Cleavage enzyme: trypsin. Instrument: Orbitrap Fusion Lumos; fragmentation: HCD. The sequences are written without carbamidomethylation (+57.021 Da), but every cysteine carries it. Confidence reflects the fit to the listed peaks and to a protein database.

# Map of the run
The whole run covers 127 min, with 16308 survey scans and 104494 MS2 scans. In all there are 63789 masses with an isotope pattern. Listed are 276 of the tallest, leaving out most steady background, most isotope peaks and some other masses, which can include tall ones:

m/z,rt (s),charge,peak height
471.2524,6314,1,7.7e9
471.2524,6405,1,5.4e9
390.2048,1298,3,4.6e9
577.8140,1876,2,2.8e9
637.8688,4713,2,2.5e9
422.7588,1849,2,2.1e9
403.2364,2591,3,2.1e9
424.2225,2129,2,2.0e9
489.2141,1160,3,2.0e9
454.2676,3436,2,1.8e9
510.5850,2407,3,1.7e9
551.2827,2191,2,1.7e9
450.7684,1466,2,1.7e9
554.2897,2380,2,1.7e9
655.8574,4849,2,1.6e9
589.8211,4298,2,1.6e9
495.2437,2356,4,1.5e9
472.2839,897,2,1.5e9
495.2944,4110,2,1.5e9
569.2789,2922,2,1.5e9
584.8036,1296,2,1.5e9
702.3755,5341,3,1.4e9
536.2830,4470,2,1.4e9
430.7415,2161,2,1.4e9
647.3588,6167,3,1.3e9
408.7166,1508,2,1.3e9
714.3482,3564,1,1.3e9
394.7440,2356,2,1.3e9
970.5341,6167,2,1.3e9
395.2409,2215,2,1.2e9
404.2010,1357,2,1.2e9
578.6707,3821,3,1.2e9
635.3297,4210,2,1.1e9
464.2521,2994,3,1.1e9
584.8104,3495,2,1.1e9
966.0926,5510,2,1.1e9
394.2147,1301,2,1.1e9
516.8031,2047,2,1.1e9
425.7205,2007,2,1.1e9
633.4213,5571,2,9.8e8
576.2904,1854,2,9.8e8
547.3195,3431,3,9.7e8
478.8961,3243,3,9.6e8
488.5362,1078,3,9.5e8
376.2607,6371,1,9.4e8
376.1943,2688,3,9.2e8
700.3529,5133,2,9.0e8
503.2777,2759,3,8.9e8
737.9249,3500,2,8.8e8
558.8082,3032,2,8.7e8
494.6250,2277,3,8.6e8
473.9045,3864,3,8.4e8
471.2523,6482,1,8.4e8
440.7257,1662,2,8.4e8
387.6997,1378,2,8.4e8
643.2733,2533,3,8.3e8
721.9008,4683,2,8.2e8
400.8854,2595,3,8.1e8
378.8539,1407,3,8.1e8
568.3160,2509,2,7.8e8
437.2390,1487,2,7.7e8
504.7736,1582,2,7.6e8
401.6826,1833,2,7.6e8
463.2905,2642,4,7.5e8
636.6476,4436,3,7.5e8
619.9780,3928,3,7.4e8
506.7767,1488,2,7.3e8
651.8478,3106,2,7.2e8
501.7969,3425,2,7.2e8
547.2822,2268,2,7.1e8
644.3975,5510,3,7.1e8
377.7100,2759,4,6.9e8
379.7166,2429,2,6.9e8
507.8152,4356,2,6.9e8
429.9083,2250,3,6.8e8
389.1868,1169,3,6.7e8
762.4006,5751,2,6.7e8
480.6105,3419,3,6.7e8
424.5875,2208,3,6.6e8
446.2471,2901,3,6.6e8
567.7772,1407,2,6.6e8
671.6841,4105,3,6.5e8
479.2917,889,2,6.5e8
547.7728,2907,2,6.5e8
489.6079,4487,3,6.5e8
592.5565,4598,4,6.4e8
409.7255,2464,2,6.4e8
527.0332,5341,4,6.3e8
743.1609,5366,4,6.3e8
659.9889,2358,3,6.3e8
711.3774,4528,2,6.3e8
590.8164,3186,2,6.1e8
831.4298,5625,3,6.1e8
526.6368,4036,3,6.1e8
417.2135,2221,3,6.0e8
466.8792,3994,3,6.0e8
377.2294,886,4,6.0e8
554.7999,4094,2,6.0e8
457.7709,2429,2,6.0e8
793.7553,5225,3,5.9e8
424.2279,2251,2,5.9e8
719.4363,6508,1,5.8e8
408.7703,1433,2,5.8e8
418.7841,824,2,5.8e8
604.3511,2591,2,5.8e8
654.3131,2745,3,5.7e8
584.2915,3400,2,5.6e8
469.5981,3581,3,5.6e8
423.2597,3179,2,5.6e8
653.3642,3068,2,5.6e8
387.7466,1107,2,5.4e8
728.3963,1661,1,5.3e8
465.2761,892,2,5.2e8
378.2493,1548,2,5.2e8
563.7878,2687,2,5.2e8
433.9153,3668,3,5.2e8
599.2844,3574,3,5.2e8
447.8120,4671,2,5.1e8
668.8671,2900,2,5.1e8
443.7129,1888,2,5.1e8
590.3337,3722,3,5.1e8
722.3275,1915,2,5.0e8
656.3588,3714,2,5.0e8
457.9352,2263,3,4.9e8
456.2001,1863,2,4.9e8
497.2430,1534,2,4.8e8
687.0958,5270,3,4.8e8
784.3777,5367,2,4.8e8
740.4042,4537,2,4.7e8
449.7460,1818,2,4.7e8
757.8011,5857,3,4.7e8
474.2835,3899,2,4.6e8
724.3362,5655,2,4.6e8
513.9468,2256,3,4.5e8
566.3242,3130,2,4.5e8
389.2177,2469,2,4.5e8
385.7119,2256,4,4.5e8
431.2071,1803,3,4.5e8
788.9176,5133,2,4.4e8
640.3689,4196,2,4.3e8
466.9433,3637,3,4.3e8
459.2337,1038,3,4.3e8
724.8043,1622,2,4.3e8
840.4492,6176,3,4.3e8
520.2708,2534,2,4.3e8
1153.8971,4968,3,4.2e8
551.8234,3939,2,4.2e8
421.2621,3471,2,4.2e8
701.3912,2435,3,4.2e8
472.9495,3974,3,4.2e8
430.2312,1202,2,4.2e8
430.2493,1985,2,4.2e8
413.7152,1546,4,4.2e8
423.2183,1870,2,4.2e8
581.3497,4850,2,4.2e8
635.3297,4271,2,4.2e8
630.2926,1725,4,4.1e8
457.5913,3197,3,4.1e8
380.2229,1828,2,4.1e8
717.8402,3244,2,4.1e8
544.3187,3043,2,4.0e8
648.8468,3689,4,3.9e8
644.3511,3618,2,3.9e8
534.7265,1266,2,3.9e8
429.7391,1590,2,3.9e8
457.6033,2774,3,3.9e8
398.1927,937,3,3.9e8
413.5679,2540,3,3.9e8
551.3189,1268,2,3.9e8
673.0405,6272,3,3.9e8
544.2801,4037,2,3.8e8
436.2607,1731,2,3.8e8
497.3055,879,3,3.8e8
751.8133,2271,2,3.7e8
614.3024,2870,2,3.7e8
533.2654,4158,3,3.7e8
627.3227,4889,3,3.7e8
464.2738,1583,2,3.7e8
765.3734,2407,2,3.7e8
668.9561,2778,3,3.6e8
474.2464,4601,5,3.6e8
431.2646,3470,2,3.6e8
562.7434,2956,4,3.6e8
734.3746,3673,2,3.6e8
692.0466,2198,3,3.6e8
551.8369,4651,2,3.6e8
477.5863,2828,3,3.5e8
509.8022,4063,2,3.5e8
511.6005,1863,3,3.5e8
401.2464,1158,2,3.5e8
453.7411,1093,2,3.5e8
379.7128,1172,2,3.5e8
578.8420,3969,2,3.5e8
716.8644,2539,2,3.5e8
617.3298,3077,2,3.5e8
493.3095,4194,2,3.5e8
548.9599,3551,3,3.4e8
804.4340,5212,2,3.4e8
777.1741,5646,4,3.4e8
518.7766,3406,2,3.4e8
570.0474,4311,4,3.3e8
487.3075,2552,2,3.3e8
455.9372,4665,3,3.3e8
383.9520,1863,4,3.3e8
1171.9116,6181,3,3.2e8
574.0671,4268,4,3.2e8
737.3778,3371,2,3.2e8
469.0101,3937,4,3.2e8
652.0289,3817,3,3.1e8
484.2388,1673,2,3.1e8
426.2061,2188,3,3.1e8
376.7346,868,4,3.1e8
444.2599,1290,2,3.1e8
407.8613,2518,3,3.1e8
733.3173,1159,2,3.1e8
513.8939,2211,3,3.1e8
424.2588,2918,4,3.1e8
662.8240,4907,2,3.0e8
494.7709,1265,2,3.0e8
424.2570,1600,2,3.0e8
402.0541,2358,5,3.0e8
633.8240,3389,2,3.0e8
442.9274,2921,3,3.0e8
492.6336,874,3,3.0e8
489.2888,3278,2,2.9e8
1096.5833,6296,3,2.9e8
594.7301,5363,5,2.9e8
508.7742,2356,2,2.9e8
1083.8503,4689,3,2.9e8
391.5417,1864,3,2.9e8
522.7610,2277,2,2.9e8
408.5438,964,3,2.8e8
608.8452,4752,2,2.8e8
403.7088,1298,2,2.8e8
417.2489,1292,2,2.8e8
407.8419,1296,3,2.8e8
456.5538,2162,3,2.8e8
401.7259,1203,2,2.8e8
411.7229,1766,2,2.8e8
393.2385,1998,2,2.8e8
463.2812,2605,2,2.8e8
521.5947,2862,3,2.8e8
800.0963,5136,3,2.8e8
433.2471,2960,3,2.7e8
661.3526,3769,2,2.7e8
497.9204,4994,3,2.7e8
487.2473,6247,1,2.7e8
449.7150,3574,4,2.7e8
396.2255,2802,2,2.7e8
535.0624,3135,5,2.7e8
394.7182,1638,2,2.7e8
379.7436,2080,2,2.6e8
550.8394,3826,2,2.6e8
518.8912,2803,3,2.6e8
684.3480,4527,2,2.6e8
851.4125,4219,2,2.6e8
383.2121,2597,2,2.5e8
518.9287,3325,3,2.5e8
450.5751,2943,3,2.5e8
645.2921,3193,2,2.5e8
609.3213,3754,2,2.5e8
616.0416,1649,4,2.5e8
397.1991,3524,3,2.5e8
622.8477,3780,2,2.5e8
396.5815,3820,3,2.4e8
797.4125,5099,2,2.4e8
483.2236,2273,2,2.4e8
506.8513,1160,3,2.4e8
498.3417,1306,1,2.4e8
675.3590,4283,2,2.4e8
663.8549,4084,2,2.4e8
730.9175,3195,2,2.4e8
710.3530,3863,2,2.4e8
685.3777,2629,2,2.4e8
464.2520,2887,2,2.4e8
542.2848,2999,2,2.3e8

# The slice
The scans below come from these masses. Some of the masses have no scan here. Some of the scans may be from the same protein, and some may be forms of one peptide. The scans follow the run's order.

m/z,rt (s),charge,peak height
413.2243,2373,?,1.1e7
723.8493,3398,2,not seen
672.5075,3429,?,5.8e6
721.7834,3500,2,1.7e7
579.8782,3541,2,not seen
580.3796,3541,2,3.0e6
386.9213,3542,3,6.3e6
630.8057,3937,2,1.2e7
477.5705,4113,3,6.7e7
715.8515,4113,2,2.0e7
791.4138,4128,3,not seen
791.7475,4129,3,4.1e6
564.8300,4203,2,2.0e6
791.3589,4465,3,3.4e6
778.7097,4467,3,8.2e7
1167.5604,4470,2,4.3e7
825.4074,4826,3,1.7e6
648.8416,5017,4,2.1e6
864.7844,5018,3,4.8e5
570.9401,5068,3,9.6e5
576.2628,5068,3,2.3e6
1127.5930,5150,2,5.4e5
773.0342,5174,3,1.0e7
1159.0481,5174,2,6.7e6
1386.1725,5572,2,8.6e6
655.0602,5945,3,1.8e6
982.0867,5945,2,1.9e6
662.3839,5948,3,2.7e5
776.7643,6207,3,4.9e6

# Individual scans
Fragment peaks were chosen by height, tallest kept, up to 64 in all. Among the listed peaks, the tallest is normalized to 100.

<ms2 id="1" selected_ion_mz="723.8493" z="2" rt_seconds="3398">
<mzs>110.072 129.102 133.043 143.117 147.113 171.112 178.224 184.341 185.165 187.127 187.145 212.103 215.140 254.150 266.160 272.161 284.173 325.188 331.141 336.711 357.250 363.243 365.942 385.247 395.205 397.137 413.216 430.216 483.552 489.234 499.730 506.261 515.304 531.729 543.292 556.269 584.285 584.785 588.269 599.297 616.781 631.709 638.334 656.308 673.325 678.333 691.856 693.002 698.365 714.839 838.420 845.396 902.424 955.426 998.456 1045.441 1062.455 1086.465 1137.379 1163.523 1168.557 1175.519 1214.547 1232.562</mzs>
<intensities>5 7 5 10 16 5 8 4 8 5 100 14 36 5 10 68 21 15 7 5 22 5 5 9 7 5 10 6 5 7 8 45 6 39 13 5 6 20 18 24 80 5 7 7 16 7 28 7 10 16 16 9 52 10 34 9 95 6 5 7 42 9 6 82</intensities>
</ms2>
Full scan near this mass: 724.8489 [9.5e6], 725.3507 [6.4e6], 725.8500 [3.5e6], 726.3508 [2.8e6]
Matched peaks:
y1: 147.113
y2: 284.173
y3: 413.216
y4: 599.297
y5: 698.365
y6: 845.396
y7: 902.424
y8: 1062.455
y8²⁺: 531.729
y9: 1175.519
y9²⁺: 588.269
y10: 1232.562
y10²⁺: 616.781
y11²⁺: 673.325
b2: 215.140
b3: 272.161
b4: 385.247
b10: 1163.523
y1-H2O: 129.102
y2-H2O: 266.160
y3-H2O: 395.205
y7-CH4SO: 838.420
y8-CH4SO: 998.456
y8-NH3: 1045.441
y8-CH4SO²⁺: 499.730
y9-CH4SO²⁺: 556.269
y10-CH4SO: 1168.557
y10-H2O: 1214.547
y10-CH4SO²⁺: 584.785
b3-H2O: 254.150
b6-H2O: 584.285
a2: 187.145
a4: 357.250
prec-H2O²⁺: 714.839
internal LG-CO: 143.117
internal LG: 171.112
immonium H: 110.072
immonium C(cam): 133.043
Interpretation: TLGLCGM(ox)VWEHK [0.99]

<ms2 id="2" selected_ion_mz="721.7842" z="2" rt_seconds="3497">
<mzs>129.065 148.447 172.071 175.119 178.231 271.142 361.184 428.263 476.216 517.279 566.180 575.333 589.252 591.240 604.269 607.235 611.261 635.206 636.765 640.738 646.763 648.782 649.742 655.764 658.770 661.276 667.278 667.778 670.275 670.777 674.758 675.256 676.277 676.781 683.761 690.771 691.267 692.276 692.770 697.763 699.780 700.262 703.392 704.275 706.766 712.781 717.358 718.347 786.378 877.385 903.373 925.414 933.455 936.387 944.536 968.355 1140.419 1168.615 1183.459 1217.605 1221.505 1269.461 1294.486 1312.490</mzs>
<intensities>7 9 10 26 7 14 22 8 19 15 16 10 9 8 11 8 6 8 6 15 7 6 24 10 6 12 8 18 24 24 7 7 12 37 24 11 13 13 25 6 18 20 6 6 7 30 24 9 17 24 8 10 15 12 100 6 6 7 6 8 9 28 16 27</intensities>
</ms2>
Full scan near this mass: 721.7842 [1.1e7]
Matched peaks:
y1: 175.119
y3: 361.184
y4: 476.216
y5: 604.269
y6: 717.358
y7: 877.385
b2: 172.071
b3: 271.142
b5: 566.180
prec-H2O²⁺: 712.781
Interpretation: GNVLECLQDGER plus an iron(III) ion in place of three protons (+52.911 Da), site not determined [0.90]

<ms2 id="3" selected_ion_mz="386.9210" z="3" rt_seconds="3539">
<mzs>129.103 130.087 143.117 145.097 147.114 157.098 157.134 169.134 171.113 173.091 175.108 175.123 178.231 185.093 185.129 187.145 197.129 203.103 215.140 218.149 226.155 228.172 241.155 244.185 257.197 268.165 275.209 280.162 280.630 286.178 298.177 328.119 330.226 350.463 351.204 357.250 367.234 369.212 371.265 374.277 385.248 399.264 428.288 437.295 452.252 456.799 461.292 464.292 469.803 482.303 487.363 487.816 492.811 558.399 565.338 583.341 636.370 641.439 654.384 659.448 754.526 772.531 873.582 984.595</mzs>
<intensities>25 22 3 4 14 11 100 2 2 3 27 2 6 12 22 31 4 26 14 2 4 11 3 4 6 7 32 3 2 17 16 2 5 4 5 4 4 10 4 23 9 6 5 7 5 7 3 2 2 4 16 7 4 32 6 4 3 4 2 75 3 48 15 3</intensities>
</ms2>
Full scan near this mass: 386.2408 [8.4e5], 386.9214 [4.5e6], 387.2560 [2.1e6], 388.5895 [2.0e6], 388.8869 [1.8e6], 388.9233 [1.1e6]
Matched peaks:
y1: 147.114
y2: 275.209
y3: 374.277
y4: 487.363
y4²⁺: 244.185
y5: 558.399
y6: 659.448
y6²⁺: 330.226
y7: 772.531
y8: 873.582
y8²⁺: 437.295
y9²⁺: 487.816
b2: 185.129
b3: 286.178
y1-H2O: 129.103
y1-NH3: 130.087
y2-H2O: 257.197
y3-NH3: 357.250
y6-H2O: 641.439
y7-H2O: 754.526
y8-H2O²⁺: 428.288
b3-H2O: 268.165
b4-H2O: 369.212
b5-H2O: 482.303
b7-H2O: 654.384
a2: 157.134
internal TA-CO: 145.097
internal TA: 173.091
internal TT-CO: 175.108
internal TT-H2O: 185.093
internal LT-CO: 187.145
internal LT-H2O: 197.129
internal TT: 203.103
internal LT: 215.140
internal VK: 228.172
internal TALV: 385.248
internal ITAL: 399.264
Interpretation: ALTTITALVKK [0.99]

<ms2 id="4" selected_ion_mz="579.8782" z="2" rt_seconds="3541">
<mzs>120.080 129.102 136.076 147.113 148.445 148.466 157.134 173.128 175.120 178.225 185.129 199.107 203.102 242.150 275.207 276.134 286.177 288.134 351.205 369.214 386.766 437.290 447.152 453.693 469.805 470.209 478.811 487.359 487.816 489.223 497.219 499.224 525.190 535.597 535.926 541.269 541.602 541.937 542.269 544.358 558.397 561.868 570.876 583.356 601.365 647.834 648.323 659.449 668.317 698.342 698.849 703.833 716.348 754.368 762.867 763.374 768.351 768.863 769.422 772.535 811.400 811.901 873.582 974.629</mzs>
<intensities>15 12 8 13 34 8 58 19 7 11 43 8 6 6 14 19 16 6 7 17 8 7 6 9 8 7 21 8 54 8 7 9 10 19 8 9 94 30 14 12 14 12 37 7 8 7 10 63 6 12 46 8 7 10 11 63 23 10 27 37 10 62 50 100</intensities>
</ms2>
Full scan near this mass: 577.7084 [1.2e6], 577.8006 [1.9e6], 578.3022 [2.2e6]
Same neutral mass as scan 3, at another charge and at about the same time. The peaks in common include that scan's y2, y4, y5, y6, y7, y8, y8²⁺ and y9²⁺.
Matched peaks:
y1: 147.113
y2: 275.207
y4: 487.359
y5: 558.397
y6: 659.449
y7: 772.535
y7²⁺: 386.766
y8: 873.582
y8²⁺: 437.290
y9: 974.629
y9²⁺: 487.816
y10²⁺: 544.358
b2: 185.129
b3: 286.177
b6: 601.365
y1-H2O: 129.102
y9-H2O²⁺: 478.811
b4-H2O: 369.214
b6-H2O: 583.356
a2: 157.134
prec-H2O²⁺: 570.876
internal TT: 203.102
Interpretation: ALTTITALVKK [0.99]

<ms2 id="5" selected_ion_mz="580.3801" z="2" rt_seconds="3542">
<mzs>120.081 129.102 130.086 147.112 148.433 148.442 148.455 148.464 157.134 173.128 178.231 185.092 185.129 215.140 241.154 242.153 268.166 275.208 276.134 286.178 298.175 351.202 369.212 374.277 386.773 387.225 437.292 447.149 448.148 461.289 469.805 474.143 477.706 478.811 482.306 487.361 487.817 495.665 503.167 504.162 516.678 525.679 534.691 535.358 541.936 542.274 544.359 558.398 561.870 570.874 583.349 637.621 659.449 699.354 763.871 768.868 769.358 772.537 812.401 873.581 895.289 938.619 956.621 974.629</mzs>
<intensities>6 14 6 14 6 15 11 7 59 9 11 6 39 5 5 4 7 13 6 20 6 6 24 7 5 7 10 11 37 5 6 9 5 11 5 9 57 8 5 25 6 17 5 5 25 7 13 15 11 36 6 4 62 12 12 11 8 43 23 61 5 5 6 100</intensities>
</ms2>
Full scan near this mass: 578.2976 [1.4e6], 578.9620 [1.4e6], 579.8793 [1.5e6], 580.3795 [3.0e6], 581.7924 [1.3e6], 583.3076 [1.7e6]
Matched peaks:
y1: 147.112
y2: 275.208
y3: 374.277
y4: 487.361
y5: 558.398
y6: 659.449
y7: 772.537
y7²⁺: 386.773
y8: 873.581
y8²⁺: 437.292
y9: 974.629
y9²⁺: 487.817
y10²⁺: 544.359
b2: 185.129
b3: 286.178
b4: 387.225
y1-H2O: 129.102
y1-NH3: 130.086
y9-H2O: 956.621
y9-H2O²⁺: 478.811
y10-H2O²⁺: 535.358
b3-H2O: 268.166
b4-H2O: 369.212
b6-H2O: 583.349
a2: 157.134
prec-H2O²⁺: 570.874
internal LT: 215.140
Interpretation: ALTTITALVKK at M+1 [0.99]

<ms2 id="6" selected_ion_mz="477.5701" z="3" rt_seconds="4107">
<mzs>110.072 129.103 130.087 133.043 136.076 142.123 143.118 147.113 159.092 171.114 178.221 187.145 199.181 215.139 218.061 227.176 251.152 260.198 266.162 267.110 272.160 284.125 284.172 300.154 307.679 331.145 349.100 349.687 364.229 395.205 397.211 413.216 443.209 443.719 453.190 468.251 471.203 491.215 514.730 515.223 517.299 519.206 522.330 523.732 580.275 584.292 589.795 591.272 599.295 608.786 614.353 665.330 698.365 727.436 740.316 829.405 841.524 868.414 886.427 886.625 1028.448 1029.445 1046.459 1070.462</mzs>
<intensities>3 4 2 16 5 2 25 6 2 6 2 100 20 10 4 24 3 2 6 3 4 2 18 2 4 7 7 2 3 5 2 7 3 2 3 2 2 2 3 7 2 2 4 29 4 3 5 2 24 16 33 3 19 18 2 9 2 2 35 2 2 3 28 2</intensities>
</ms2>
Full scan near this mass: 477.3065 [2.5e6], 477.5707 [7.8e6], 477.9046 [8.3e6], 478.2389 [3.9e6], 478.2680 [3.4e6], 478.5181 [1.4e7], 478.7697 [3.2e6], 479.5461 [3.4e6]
Relative to scan 1, the neutral mass is about 16.00 Da lighter. The peaks in common include that scan's b2, b3, y1, y2, y3, y4 and y5. Moved by the same mass, divided by the ion's charge: that scan's y6 to 829.405, y7 to 886.427, y8 to 1046.459, y8²⁺ to 523.732, y9²⁺ to 580.275.
Matched peaks:
y1: 147.113
y2: 284.172
y3: 413.216
y4: 599.295
y4²⁺: 300.154
y5: 698.365
y5²⁺: 349.687
y6: 829.405
y7: 886.427
y7²⁺: 443.719
y8: 1046.459
y8²⁺: 523.732
y9²⁺: 580.275
y10²⁺: 608.786
y11²⁺: 665.330
b2: 215.139
b3: 272.160
y1-H2O: 129.103
y1-NH3: 130.087
y2-H2O: 266.162
y3-H2O: 395.205
y7-H2O: 868.414
y8-H2O: 1028.448
y8-H2O²⁺: 514.730
y8-NH3²⁺: 515.223
b6-H2O: 584.292
a2: 187.145
internal LG-CO: 143.118
internal LG: 171.114
internal CG: 218.061
internal EH: 267.110
internal GLC: 331.145
internal CGM: 349.100
internal WEH: 453.190
immonium H: 110.072
immonium C(cam): 133.043
immonium W: 159.092
y8-H2O+i: 1029.445
Interpretation: TLGLCGMVWEHK [0.99]

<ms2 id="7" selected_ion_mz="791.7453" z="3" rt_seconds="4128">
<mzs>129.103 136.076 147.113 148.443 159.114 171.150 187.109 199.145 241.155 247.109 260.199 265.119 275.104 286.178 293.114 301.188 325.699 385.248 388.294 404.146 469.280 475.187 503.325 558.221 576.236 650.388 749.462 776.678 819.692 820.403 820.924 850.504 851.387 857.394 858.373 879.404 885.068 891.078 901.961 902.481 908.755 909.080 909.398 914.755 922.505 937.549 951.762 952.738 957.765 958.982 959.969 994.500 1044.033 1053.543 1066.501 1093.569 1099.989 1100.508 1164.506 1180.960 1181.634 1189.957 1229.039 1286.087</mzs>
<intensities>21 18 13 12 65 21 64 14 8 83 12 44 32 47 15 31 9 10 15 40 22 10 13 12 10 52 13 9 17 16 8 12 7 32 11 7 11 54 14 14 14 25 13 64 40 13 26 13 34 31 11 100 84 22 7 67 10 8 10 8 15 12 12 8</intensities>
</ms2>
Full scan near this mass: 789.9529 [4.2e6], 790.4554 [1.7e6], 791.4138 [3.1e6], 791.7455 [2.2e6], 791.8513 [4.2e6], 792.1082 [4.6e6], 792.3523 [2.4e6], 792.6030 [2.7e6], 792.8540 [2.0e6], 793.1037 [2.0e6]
Matched peaks:
y1: 147.113
y3: 301.188
y5: 469.280
y9: 922.505
y10: 1053.543
y11: 1181.634
y16²⁺: 901.961
y17²⁺: 958.982
y18²⁺: 994.500
y19²⁺: 1044.033
y20²⁺: 1093.569
b2: 187.109
b3: 286.178
b4: 385.248
y1-H2O: 129.103
a2: 159.114
internal VV-CO: 171.150
internal VV: 199.145
internal YE-CO: 265.119
internal YE-H2O: 275.104
internal YE: 293.114
immonium Y: 136.076
Interpretation: SVVVANYEESIKMPINEPAPGK at M+1 [0.99]

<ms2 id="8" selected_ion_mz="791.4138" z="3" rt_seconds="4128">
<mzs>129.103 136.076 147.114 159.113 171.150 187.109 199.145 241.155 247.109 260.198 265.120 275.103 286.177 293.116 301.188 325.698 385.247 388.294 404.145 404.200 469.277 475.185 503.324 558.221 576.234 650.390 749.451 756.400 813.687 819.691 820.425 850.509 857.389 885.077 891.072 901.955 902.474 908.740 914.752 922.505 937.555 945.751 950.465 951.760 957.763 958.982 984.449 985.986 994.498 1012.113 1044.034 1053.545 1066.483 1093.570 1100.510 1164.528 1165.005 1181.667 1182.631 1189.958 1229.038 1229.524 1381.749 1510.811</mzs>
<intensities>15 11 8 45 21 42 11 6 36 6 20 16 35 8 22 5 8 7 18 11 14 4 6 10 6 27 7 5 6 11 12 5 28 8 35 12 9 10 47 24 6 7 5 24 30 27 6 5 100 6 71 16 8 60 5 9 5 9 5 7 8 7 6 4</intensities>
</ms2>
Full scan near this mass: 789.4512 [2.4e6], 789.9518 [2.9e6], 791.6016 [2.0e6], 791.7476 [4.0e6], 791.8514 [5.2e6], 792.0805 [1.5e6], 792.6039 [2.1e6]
Matched peaks:
y1: 147.114
y3: 301.188
y5: 469.277
y9: 922.505
y10: 1053.545
y13: 1381.749
y14: 1510.811
y15²⁺: 820.425
y16²⁺: 901.955
y17²⁺: 958.982
y18²⁺: 994.498
y19²⁺: 1044.034
y20²⁺: 1093.570
b2: 187.109
b3: 286.177
b4: 385.247
y1-H2O: 129.103
y17-NH3²⁺: 950.465
y18-NH3²⁺: 985.986
a2: 159.113
internal VV-CO: 171.150
internal VV: 199.145
internal YE-CO: 265.120
internal YE-H2O: 275.103
internal YE: 293.116
immonium Y: 136.076
Interpretation: SVVVANYEESIKMPINEPAPGK [0.99]

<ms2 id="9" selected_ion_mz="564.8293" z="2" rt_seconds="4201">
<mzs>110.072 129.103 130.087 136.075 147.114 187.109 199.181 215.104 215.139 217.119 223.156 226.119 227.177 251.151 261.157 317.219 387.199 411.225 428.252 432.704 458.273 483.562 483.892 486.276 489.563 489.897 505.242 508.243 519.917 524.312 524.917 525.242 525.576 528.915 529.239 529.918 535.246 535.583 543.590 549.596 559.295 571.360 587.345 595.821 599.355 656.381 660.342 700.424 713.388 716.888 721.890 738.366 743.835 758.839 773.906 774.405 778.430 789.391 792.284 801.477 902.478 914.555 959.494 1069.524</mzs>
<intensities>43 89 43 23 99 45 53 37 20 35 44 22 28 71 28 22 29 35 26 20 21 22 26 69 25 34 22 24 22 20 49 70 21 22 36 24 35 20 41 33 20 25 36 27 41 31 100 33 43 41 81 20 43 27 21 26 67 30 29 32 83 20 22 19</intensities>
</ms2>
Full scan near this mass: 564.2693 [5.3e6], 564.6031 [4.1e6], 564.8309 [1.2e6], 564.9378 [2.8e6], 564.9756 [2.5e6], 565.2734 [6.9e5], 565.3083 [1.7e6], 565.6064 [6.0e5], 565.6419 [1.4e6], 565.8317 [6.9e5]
Matched peaks:
y2: 217.119
y5: 587.345
y6: 700.424
y7: 801.477
y8: 914.555
b2: 215.104
b4-H2O: 411.225
b5-H2O: 524.312
a2: 187.109
Interpretation: DVLTIIEKPT [0.85]

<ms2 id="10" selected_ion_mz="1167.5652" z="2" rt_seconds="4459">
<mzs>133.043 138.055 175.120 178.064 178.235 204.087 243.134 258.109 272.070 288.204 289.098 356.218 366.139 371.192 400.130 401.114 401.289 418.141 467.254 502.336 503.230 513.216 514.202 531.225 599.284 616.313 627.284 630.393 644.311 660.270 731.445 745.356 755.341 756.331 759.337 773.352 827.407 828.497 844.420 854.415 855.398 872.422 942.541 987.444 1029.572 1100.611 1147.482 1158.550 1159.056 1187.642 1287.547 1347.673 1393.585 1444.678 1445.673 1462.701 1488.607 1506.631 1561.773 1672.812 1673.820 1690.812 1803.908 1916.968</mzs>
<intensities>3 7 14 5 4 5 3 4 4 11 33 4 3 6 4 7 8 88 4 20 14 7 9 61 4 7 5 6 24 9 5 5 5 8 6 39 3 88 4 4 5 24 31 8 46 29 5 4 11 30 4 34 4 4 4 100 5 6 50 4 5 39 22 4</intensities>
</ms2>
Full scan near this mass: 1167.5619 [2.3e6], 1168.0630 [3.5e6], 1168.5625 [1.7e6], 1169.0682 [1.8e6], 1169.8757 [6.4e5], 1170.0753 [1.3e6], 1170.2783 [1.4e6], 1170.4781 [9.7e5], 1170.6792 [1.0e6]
Matched peaks:
y1: 175.120
y2: 288.204
y3: 401.289
y4: 502.336
y5: 630.393
y6: 731.445
y7: 828.497
y8: 942.541
y9: 1029.572
y10: 1100.611
y11: 1187.642
y12: 1347.673
y13: 1462.701
y14: 1561.773
y15: 1690.812
y16: 1803.908
y17: 1916.968
b2: 289.098
b3: 418.141
b4: 531.225
b5: 644.311
b6: 773.352
b7: 872.422
b8: 987.444
b9: 1147.482
b13: 1506.631
y13-H2O: 1444.678
y13-NH3: 1445.673
y15-H2O: 1672.812
b2-NH3: 272.070
b3-H2O: 400.130
b3-NH3: 401.114
b4-H2O: 513.216
b4-NH3: 514.202
b5-NH3: 627.284
b6-H2O: 755.341
b6-NH3: 756.331
b7-H2O: 854.415
b7-NH3: 855.398
b11-H2O: 1287.547
b13-H2O: 1488.607
a1: 133.043
a4: 503.230
a5: 616.313
a6: 745.356
prec-H2O²⁺: 1158.550
prec-NH3²⁺: 1159.056
internal EI: 243.134
internal QE: 258.109
internal EIL: 356.218
internal QEI: 371.192
y15-H2O+i: 1673.820
Interpretation: CQEILEVDCSASNPTQTLLR [0.99]

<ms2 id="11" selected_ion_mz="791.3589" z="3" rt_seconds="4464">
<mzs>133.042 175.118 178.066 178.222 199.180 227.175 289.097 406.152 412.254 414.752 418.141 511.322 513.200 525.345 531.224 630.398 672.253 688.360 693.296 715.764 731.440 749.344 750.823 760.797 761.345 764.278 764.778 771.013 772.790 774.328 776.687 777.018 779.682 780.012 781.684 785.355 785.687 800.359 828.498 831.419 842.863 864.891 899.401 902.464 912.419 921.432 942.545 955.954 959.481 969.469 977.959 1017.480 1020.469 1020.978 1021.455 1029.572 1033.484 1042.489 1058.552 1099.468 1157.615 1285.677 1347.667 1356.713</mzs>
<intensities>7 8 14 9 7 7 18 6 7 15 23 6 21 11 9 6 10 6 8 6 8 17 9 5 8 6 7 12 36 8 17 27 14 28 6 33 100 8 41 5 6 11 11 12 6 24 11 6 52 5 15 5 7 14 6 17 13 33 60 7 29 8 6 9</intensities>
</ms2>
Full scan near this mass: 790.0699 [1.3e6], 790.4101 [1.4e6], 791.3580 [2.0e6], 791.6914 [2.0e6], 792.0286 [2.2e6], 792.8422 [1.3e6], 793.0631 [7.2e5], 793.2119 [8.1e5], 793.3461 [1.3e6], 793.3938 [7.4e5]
Compared with scan 10, the neutral mass is about 37.94 Da heavier. Shared peaks include that scan's b4, y1, y5, y6, y7, y8, y9 and y12.
Matched peaks:
y1: 175.118
y5: 630.398
y6: 731.440
y7: 828.498
y7²⁺: 414.752
y8: 942.545
y9: 1029.572
y12: 1347.667
y13²⁺: 750.823
y14²⁺: 800.359
y15²⁺: 864.891
y16²⁺: 921.432
y17²⁺: 977.959
y18²⁺: 1042.489
b2: 289.097
b3: 418.141
b4: 531.224
y16-H2O²⁺: 912.419
y17-NH3²⁺: 969.469
y18-H2O²⁺: 1033.484
a1: 133.042
prec-H2O³⁺: 785.355
prec-NH3³⁺: 785.687
internal IL-CO: 199.180
internal IL: 227.175
Interpretation: CQEILEVDCSASNPTQTLLR with a calcium ion in place of two protons (+37.947 Da); the site is not settled [0.90]

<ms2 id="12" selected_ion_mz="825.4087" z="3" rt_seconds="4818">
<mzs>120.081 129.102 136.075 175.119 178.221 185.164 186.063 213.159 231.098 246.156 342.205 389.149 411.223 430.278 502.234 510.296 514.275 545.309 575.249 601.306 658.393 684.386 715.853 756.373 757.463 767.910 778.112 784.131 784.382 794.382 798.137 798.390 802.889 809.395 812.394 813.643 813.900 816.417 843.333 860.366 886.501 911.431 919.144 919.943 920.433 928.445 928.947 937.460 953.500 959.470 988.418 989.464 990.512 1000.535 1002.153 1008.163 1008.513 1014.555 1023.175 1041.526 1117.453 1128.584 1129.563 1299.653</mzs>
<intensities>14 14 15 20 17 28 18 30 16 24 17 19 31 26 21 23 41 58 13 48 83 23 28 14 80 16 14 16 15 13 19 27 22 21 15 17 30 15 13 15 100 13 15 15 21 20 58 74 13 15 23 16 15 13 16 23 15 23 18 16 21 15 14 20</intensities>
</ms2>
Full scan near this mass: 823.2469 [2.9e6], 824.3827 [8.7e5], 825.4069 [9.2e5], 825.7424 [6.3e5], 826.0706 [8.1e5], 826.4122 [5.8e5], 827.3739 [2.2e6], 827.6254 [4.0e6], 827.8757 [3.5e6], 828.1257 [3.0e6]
Matched peaks:
y1: 175.119
y2: 246.156
y4: 430.278
y5: 545.309
y6: 658.393
y7: 757.463
y8: 886.501
y9: 1014.555
y10: 1128.584
y12: 1299.653
y17²⁺: 937.460
b2: 213.159
b3: 342.205
b4: 502.234
b5: 601.306
b7: 812.394
b8: 959.470
y17-H2O²⁺: 928.445
y17-NH3²⁺: 928.947
b7-H2O: 794.382
a2: 185.164
internal VEC: 389.149
internal PNFSE: 575.249
immonium F: 120.081
Interpretation: LVECVPNFSEGNNQEVIDAIAR [0.99]

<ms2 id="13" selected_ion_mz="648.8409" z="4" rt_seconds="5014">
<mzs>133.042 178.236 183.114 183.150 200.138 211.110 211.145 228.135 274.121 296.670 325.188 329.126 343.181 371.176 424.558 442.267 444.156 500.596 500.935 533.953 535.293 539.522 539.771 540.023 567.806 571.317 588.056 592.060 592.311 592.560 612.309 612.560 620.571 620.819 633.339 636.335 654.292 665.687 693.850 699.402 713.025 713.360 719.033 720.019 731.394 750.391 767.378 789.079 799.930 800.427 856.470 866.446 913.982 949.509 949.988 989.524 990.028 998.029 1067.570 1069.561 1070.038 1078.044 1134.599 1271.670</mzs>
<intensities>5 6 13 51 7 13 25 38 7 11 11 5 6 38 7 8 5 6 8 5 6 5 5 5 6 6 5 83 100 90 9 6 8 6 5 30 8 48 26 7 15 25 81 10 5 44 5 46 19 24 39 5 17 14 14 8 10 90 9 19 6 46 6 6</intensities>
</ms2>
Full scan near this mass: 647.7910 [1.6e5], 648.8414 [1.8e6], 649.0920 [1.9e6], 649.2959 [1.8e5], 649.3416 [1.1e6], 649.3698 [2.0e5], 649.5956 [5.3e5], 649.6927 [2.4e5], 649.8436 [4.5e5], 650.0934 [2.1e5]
Matched peaks:
y4²⁺: 296.670
y9: 1134.599
y9²⁺: 567.806
y10: 1271.670
y10²⁺: 636.335
y10³⁺: 424.558
y11²⁺: 693.850
y12²⁺: 750.391
y12³⁺: 500.596
y13²⁺: 799.930
y14²⁺: 856.470
y14³⁺: 571.317
y15²⁺: 913.982
y16²⁺: 949.509
y16³⁺: 633.339
y17²⁺: 998.029
y17³⁺: 665.687
y18²⁺: 1078.044
y18³⁺: 719.033
y20³⁺: 789.079
y20⁴⁺: 592.060
y21⁴⁺: 620.571
b2: 228.135
b3: 325.188
y17-NH3²⁺: 989.524
b2-NH3: 211.110
a2: 200.138
internal PI-CO: 183.150
internal PI: 211.145
internal IC: 274.121
internal PIC: 371.176
internal CPAD: 444.156
internal PICPAD: 654.292
immonium C(cam): 133.042
y12³⁺+i: 500.935
y20⁴⁺+i: 592.311
y20⁴⁺+2i: 592.560
y21⁴⁺+i: 620.819
y13²⁺+i: 800.427
y17-NH3²⁺+i: 990.028
Interpretation: INPICPADLVIDHSIQVDFNRR [0.99]

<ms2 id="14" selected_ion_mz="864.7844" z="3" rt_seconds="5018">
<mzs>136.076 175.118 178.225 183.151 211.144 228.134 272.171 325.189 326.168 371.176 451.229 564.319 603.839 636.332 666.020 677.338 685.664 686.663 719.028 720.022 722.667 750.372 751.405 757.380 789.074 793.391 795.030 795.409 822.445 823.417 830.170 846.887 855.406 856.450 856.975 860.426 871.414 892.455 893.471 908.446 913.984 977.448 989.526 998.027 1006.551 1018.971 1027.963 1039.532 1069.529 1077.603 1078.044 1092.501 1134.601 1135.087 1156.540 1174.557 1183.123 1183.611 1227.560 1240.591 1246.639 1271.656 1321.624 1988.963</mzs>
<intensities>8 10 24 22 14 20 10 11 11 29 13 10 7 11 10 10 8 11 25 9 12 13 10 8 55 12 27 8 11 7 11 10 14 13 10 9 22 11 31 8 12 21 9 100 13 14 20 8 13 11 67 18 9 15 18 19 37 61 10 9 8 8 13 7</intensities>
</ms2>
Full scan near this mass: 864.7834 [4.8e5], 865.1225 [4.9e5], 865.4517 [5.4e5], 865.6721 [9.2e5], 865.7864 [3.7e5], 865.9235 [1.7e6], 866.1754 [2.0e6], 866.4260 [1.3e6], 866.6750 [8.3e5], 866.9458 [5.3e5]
Same neutral mass as scan 13, at another charge and at about the same time. Shared peaks include that scan's y9, y10, y10²⁺, y14²⁺, y15²⁺, y17²⁺, y18²⁺ and y20³⁺.
Matched peaks:
y1: 175.118
y9: 1134.601
y10: 1271.656
y10²⁺: 636.332
y14²⁺: 856.450
y15²⁺: 913.984
y17²⁺: 998.027
y18²⁺: 1078.044
y20²⁺: 1183.123
y20³⁺: 789.074
b2: 228.134
b3: 325.189
y17-NH3²⁺: 989.526
y18-NH3²⁺: 1069.529
b6-H2O: 677.338
internal PIC: 371.176
Interpretation: INPICPADLVIDHSIQVDFNRR [0.90]

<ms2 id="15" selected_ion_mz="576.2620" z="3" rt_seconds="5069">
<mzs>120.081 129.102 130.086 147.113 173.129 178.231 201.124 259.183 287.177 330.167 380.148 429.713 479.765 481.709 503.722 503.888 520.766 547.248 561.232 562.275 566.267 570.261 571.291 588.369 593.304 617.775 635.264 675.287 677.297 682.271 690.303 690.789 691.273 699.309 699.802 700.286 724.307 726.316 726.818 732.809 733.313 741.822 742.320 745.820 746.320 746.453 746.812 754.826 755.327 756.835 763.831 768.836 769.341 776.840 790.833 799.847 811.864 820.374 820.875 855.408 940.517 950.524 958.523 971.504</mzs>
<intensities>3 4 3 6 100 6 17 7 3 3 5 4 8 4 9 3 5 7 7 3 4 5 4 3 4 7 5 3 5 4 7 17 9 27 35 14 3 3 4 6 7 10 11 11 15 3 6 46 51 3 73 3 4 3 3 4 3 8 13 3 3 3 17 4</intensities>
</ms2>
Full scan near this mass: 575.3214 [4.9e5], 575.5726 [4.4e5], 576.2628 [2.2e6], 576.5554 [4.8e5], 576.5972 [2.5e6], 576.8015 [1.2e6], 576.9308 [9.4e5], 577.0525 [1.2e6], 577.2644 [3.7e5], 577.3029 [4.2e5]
Matched peaks:
y1: 147.113
y7: 855.408
y9²⁺: 561.232
y10²⁺: 617.775
y11²⁺: 699.309
y12²⁺: 763.831
y13²⁺: 820.374
y13³⁺: 547.248
b2: 201.124
b3: 330.167
y1-H2O: 129.102
y1-NH3: 130.086
y11-H2O²⁺: 690.303
y11-NH3²⁺: 690.789
y12-H2O²⁺: 754.826
y13-NH3²⁺: 811.864
a2: 173.129
prec-H2O³⁺: 570.261
internal LD(ca)L: 380.148
immonium F: 120.081
y12-H2O²⁺+i: 755.327
y13²⁺+i: 820.875
Interpretation: SLEYLDLSFNQMTK plus a calcium ion in place of two protons (+37.947 Da), site not determined [0.90]

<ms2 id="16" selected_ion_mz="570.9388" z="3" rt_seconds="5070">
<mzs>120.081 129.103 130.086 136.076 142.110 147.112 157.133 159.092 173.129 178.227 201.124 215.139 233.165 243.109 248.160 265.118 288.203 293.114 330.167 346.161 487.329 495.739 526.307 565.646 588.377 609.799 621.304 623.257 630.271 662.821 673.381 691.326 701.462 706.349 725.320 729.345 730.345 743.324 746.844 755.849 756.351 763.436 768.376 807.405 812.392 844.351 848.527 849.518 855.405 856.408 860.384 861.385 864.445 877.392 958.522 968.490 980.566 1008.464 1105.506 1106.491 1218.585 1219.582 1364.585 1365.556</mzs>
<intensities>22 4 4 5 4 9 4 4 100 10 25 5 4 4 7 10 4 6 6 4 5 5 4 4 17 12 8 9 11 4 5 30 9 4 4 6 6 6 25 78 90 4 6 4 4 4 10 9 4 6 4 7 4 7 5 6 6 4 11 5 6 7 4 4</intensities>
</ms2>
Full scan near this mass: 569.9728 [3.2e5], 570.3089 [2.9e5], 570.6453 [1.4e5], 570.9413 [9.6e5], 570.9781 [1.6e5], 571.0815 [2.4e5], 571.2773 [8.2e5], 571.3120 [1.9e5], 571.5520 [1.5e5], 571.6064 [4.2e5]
Relative to scan 15, the neutral mass is about 15.97 Da lighter. Recurring here: scan 15's b2, b3, y1 and y7. Moved by the same mass, divided by the ion's charge: that scan's y10²⁺ to 609.799, y11²⁺ to 691.326, y12²⁺ to 755.849, y13²⁺ to 812.392.
Matched peaks:
y1: 147.112
y2: 248.160
y5: 621.304
y6: 768.376
y7: 855.405
y8: 968.490
y9: 1105.506
y10: 1218.585
y10²⁺: 609.799
y11²⁺: 691.326
y12²⁺: 755.849
y13²⁺: 812.392
b2: 201.124
b3: 330.167
b6: 743.324
b7: 856.408
y1-H2O: 129.103
y1-NH3: 130.086
y12-H2O²⁺: 746.844
b6-H2O: 725.320
a2: 173.129
internal NQ: 243.109
internal EY-CO: 265.118
internal EY: 293.114
immonium F: 120.081
immonium Y: 136.076
y12²⁺+i: 756.351
y10+i: 1219.582
Interpretation: SLEYLDLSFNQMTK, carrying a sodium ion in place of a proton (+21.982 Da) at an undetermined site [0.90]

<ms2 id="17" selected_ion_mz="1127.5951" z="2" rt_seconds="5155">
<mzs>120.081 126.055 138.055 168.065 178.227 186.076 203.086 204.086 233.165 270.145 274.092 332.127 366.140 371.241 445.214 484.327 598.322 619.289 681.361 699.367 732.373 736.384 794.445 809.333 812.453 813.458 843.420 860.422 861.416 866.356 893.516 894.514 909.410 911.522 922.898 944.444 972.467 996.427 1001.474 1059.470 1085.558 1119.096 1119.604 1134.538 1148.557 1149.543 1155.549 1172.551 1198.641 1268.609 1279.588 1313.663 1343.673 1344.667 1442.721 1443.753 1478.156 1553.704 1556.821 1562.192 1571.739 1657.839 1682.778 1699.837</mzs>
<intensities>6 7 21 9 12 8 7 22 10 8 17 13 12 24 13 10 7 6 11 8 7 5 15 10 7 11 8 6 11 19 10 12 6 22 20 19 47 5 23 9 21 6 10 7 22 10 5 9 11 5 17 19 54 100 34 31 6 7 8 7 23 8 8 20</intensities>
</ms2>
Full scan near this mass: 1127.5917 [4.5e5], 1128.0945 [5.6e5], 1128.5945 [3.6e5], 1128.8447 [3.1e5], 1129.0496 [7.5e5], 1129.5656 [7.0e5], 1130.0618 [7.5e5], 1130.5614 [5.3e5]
Matched peaks:
y8: 860.422
y12: 1343.673
y13: 1442.721
b3: 270.145
b6: 598.322
b7: 699.367
b8: 812.453
b9: 911.522
b7-H2O: 681.361
b8-H2O: 794.445
b9-H2O: 893.516
Interpretation: PATLSQTIVPICLPDSGLSER [0.90]

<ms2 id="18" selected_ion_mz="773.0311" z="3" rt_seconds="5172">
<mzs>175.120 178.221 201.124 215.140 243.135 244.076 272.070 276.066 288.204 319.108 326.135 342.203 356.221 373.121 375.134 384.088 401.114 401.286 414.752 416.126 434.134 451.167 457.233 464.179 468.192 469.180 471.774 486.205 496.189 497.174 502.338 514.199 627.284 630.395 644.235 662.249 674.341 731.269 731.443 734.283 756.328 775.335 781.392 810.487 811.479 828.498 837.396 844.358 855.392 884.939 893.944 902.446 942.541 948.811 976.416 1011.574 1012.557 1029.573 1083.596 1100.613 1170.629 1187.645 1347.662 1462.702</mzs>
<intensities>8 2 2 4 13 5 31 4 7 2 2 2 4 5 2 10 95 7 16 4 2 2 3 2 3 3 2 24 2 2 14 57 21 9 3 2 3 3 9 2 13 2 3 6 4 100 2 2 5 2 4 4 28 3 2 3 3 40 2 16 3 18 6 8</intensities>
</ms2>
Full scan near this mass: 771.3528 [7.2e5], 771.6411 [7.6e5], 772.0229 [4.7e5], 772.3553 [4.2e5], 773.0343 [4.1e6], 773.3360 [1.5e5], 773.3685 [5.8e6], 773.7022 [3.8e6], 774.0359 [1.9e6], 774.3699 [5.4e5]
Relative to scan 10, this peptide measures about 17.04 Da lighter. Recurring here: scan 10's y6, y7, y8, y9, y10, y11, y12 and y13. Shifted by that mass: scan 10's b7 to 855.392.
Matched peaks:
y1: 175.120
y2: 288.204
y3: 401.286
y4: 502.338
y5: 630.395
y6: 731.443
y7: 828.498
y7²⁺: 414.752
y8: 942.541
y8²⁺: 471.774
y9: 1029.573
y10: 1100.613
y11: 1187.645
y12: 1347.662
y12²⁺: 674.341
y13: 1462.702
y14²⁺: 781.392
y16²⁺: 902.446
b2: 272.070
b3: 401.114
b4: 514.199
b5: 627.284
b6: 756.328
b7: 855.392
y7-H2O: 810.487
y16-NH3²⁺: 893.944
b3-NH3: 384.088
b4-H2O: 496.189
b4-NH3: 497.174
a2: 244.076
a3: 373.121
a4: 486.205
internal TL: 215.140
internal EI: 243.135
internal DC: 276.066
internal CSA: 319.108
internal LEV: 342.203
internal EIL: 356.221
internal VDC: 375.134
internal DCSA: 434.134
internal LEVD: 457.233
Interpretation: CQ(-nh3)EILEVDCSASNPTQTLLR [0.75]

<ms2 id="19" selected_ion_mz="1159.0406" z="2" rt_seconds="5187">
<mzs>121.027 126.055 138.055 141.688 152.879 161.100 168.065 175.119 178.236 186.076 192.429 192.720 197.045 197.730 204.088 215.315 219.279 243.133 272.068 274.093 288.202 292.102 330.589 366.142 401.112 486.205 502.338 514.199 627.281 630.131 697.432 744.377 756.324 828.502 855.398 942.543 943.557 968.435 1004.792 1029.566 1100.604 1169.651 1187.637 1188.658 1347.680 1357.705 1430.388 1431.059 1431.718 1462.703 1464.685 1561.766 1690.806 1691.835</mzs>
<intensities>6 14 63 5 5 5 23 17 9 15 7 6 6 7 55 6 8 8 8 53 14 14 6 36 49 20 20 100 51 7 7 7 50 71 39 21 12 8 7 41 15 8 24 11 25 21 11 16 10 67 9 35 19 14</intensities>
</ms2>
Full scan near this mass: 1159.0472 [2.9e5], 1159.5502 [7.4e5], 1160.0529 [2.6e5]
Matched peaks:
y1: 175.119
y2: 288.202
y4: 502.338
y7: 828.502
y8: 942.543
y9: 1029.566
y10: 1100.604
y11: 1187.637
y12: 1347.680
y13: 1462.703
y14: 1561.766
y15: 1690.806
b2: 272.068
b3: 401.112
b4: 514.199
b5: 627.281
b6: 756.324
b7: 855.398
a4: 486.205
internal EI: 243.133
Interpretation: CQ(-nh3)EILEVDCSASNPTQTLLR [0.40]

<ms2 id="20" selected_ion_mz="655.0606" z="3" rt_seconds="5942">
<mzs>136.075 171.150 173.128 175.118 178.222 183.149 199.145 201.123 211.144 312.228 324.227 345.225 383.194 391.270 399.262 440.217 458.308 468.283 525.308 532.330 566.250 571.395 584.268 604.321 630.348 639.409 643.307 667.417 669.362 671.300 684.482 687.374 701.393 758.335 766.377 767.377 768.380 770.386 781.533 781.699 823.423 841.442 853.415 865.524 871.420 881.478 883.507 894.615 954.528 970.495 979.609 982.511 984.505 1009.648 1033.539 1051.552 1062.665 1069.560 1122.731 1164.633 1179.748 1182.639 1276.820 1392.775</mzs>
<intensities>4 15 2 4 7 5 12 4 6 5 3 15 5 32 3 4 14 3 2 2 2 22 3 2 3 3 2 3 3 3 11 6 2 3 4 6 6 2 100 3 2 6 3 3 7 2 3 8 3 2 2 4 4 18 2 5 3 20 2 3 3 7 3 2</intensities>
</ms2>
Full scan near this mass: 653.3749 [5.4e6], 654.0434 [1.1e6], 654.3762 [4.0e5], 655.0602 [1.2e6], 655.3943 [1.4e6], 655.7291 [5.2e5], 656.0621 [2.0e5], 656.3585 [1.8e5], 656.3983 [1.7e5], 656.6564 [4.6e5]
Matched peaks:
y1: 175.118
y3: 345.225
y4: 458.308
y5: 571.395
y6: 684.482
y7: 781.533
y7²⁺: 391.270
y8: 894.615
y9: 1009.648
y10: 1122.731
y11: 1179.748
y12: 1276.820
y13²⁺: 667.417
b2: 199.145
b3: 312.228
b4: 399.262
b7: 630.348
b8: 687.374
b10: 841.442
b11: 954.528
b12: 1069.560
b13: 1182.639
b15: 1392.775
b5-H2O: 468.283
b6-H2O: 525.308
b8-H2O: 669.362
b10-H2O: 823.423
b12-H2O: 1051.552
b13-H2O: 1164.633
a2: 171.150
internal LS-CO: 173.128
internal LP-CO: 183.149
internal LS: 201.123
internal LP: 211.144
internal LPL: 324.227
internal PGLD: 383.194
Interpretation: VVLSSGSGPGLDLPLILGLR [0.99]

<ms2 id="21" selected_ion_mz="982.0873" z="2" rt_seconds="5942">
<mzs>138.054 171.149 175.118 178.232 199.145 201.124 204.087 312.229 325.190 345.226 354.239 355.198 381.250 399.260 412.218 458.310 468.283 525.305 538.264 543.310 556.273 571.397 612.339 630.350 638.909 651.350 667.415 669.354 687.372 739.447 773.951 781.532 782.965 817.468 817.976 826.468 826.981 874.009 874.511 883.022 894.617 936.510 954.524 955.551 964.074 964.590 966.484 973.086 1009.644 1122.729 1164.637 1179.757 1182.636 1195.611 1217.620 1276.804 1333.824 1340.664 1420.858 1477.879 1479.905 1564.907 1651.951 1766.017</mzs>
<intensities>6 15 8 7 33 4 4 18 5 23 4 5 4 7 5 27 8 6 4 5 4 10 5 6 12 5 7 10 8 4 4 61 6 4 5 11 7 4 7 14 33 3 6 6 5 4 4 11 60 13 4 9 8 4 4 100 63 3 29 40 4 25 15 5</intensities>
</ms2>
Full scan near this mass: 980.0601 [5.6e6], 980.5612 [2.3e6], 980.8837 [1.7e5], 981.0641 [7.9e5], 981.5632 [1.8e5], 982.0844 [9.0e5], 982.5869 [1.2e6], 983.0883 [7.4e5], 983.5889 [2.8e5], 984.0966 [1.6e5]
The same neutral mass as scan 20, at another charge and at about the same time. Recurring here: scan 20's y5, y7, y8, y9, y10, y11, y12 and y13²⁺.
Matched peaks:
y1: 175.118
y3: 345.226
y4: 458.310
y5: 571.397
y7: 781.532
y8: 894.617
y9: 1009.644
y10: 1122.729
y11: 1179.757
y12: 1276.804
y12²⁺: 638.909
y13: 1333.824
y13²⁺: 667.415
y14: 1420.858
y15: 1477.879
y15²⁺: 739.447
y16: 1564.907
y16²⁺: 782.965
y17: 1651.951
y17²⁺: 826.468
y18²⁺: 883.022
b2: 199.145
b3: 312.229
b4: 399.260
b6: 543.310
b7: 630.350
b8: 687.372
b11: 954.524
b13: 1182.636
y16-H2O²⁺: 773.951
y17-H2O²⁺: 817.468
y18-H2O²⁺: 874.009
y18-NH3²⁺: 874.511
b4-H2O: 381.250
b5-H2O: 468.283
b6-H2O: 525.305
b7-H2O: 612.339
b8-H2O: 669.354
b11-H2O: 936.510
b13-H2O: 1164.637
a2: 171.149
prec-H2O²⁺: 973.086
internal LS: 201.124
internal GPGL: 325.190
y17-H2O²⁺+i: 817.976
Interpretation: VVLSSGSGPGLDLPLILGLR [0.99]

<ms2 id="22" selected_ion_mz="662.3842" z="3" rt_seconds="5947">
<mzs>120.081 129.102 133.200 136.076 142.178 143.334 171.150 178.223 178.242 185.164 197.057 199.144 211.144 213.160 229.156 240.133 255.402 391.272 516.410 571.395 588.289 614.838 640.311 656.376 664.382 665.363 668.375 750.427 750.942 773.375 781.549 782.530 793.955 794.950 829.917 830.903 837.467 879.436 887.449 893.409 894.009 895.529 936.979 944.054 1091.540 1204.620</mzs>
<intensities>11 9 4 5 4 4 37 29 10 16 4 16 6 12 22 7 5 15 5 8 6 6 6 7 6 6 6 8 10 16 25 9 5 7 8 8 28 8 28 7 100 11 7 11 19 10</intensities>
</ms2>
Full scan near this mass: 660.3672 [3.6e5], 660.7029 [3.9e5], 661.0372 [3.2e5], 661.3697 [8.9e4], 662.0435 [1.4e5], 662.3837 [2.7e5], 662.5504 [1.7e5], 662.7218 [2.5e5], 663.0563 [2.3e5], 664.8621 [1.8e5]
Matched peaks:
y5: 571.395
y7²⁺: 391.272
y15²⁺: 750.427
y16²⁺: 793.955
y17²⁺: 837.467
y18²⁺: 894.009
b2: 199.144
b12: 1091.540
b13: 1204.620
a2: 171.150
prec-H2O³⁺: 656.376
internal VL-CO: 185.164
internal LP: 211.144
internal VL: 213.160
Interpretation: VVLSSGSGPGLDLPLILGLR and a sodium ion in place of a proton (+21.982 Da), position not fixed by the fragments [0.40]

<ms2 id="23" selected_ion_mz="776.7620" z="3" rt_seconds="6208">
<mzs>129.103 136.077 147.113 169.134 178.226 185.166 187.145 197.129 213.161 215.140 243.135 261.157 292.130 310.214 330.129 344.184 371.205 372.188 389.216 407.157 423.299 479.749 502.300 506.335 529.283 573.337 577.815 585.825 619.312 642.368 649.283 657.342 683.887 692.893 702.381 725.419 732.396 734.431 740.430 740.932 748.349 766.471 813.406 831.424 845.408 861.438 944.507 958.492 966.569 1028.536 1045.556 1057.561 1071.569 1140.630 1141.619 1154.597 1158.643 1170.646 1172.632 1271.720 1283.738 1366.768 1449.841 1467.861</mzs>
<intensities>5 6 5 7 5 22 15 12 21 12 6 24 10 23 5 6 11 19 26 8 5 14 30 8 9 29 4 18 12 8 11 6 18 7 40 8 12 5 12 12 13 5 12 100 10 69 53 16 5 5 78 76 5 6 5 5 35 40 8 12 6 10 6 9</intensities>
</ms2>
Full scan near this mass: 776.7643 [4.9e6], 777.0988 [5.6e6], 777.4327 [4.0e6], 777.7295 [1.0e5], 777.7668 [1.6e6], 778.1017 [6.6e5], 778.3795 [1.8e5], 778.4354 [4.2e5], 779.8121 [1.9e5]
Matched peaks:
y1: 147.113
y2: 261.157
y3: 389.216
y4: 502.300
y5: 573.337
y6: 702.381
y7: 831.424
y8: 944.507
y9: 1045.556
y10: 1158.643
y11: 1271.720
y13²⁺: 734.431
b2: 213.161
b5: 619.312
b6: 732.396
b7: 861.438
b8: 958.492
b9: 1057.561
b10: 1170.646
b11: 1283.738
y1-H2O: 129.103
y3-H2O: 371.205
y3-NH3: 372.188
y7-H2O: 813.406
y9-NH3: 1028.536
y10-H2O: 1140.630
y10-NH3: 1141.619
y13-H2O: 1449.841
y13-H2O²⁺: 725.419
b12-H2O: 1366.768
a2: 185.166
internal PV-CO: 169.134
internal LT-CO: 187.145
internal PV: 197.129
internal LT: 215.140
internal LE: 243.135
internal YQ: 292.130
internal PVI: 310.214
internal EEA: 330.129
internal TIE: 344.184
internal YQD: 407.157
internal PVIL: 423.299
immonium Y: 136.077
Interpretation: IVYQDLEPVILTIEEAIQNK [0.99]

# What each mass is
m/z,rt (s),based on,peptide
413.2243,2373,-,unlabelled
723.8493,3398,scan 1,TLGLCGM(ox)VWEHK
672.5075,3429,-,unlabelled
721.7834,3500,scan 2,"GNVLECLQDGER, carrying an iron(III) ion in place of three protons (+52.911 Da) at an undetermined site"
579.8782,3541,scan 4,ALTTITALVKK
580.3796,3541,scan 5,ALTTITALVKK at M+1
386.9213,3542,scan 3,ALTTITALVKK
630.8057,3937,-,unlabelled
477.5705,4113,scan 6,TLGLCGMVWEHK
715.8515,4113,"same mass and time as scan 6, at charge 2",TLGLCGMVWEHK
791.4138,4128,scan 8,SVVVANYEESIKMPINEPAPGK
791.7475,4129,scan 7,SVVVANYEESIKMPINEPAPGK at M+1
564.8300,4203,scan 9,DVLTIIEKPT
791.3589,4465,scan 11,CQEILEVDCSASNPTQTLLR with a calcium ion in place of two protons (+37.947 Da) (unlocalised)
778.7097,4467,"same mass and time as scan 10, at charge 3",CQEILEVDCSASNPTQTLLR
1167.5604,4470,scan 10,CQEILEVDCSASNPTQTLLR
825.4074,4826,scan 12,LVECVPNFSEGNNQEVIDAIAR
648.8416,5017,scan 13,INPICPADLVIDHSIQVDFNRR
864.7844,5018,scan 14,INPICPADLVIDHSIQVDFNRR
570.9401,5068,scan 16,SLEYLDLSFNQMTK + a sodium ion in place of a proton (+21.982 Da) (site open)
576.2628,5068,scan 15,"SLEYLDLSFNQMTK and a calcium ion in place of two protons (+37.947 Da), position not fixed by the fragments"
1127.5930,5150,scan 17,PATLSQTIVPICLPDSGLSER
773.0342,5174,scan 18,CQ(-nh3)EILEVDCSASNPTQTLLR (uncertain)
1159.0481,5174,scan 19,CQ(-nh3)EILEVDCSASNPTQTLLR (only a guess)
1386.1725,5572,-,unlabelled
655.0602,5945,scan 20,VVLSSGSGPGLDLPLILGLR
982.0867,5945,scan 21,VVLSSGSGPGLDLPLILGLR
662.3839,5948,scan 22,VVLSSGSGPGLDLPLILGLR + a sodium ion in place of a proton (+21.982 Da) (site open) (only a guess)
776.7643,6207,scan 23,IVYQDLEPVILTIEEAIQNK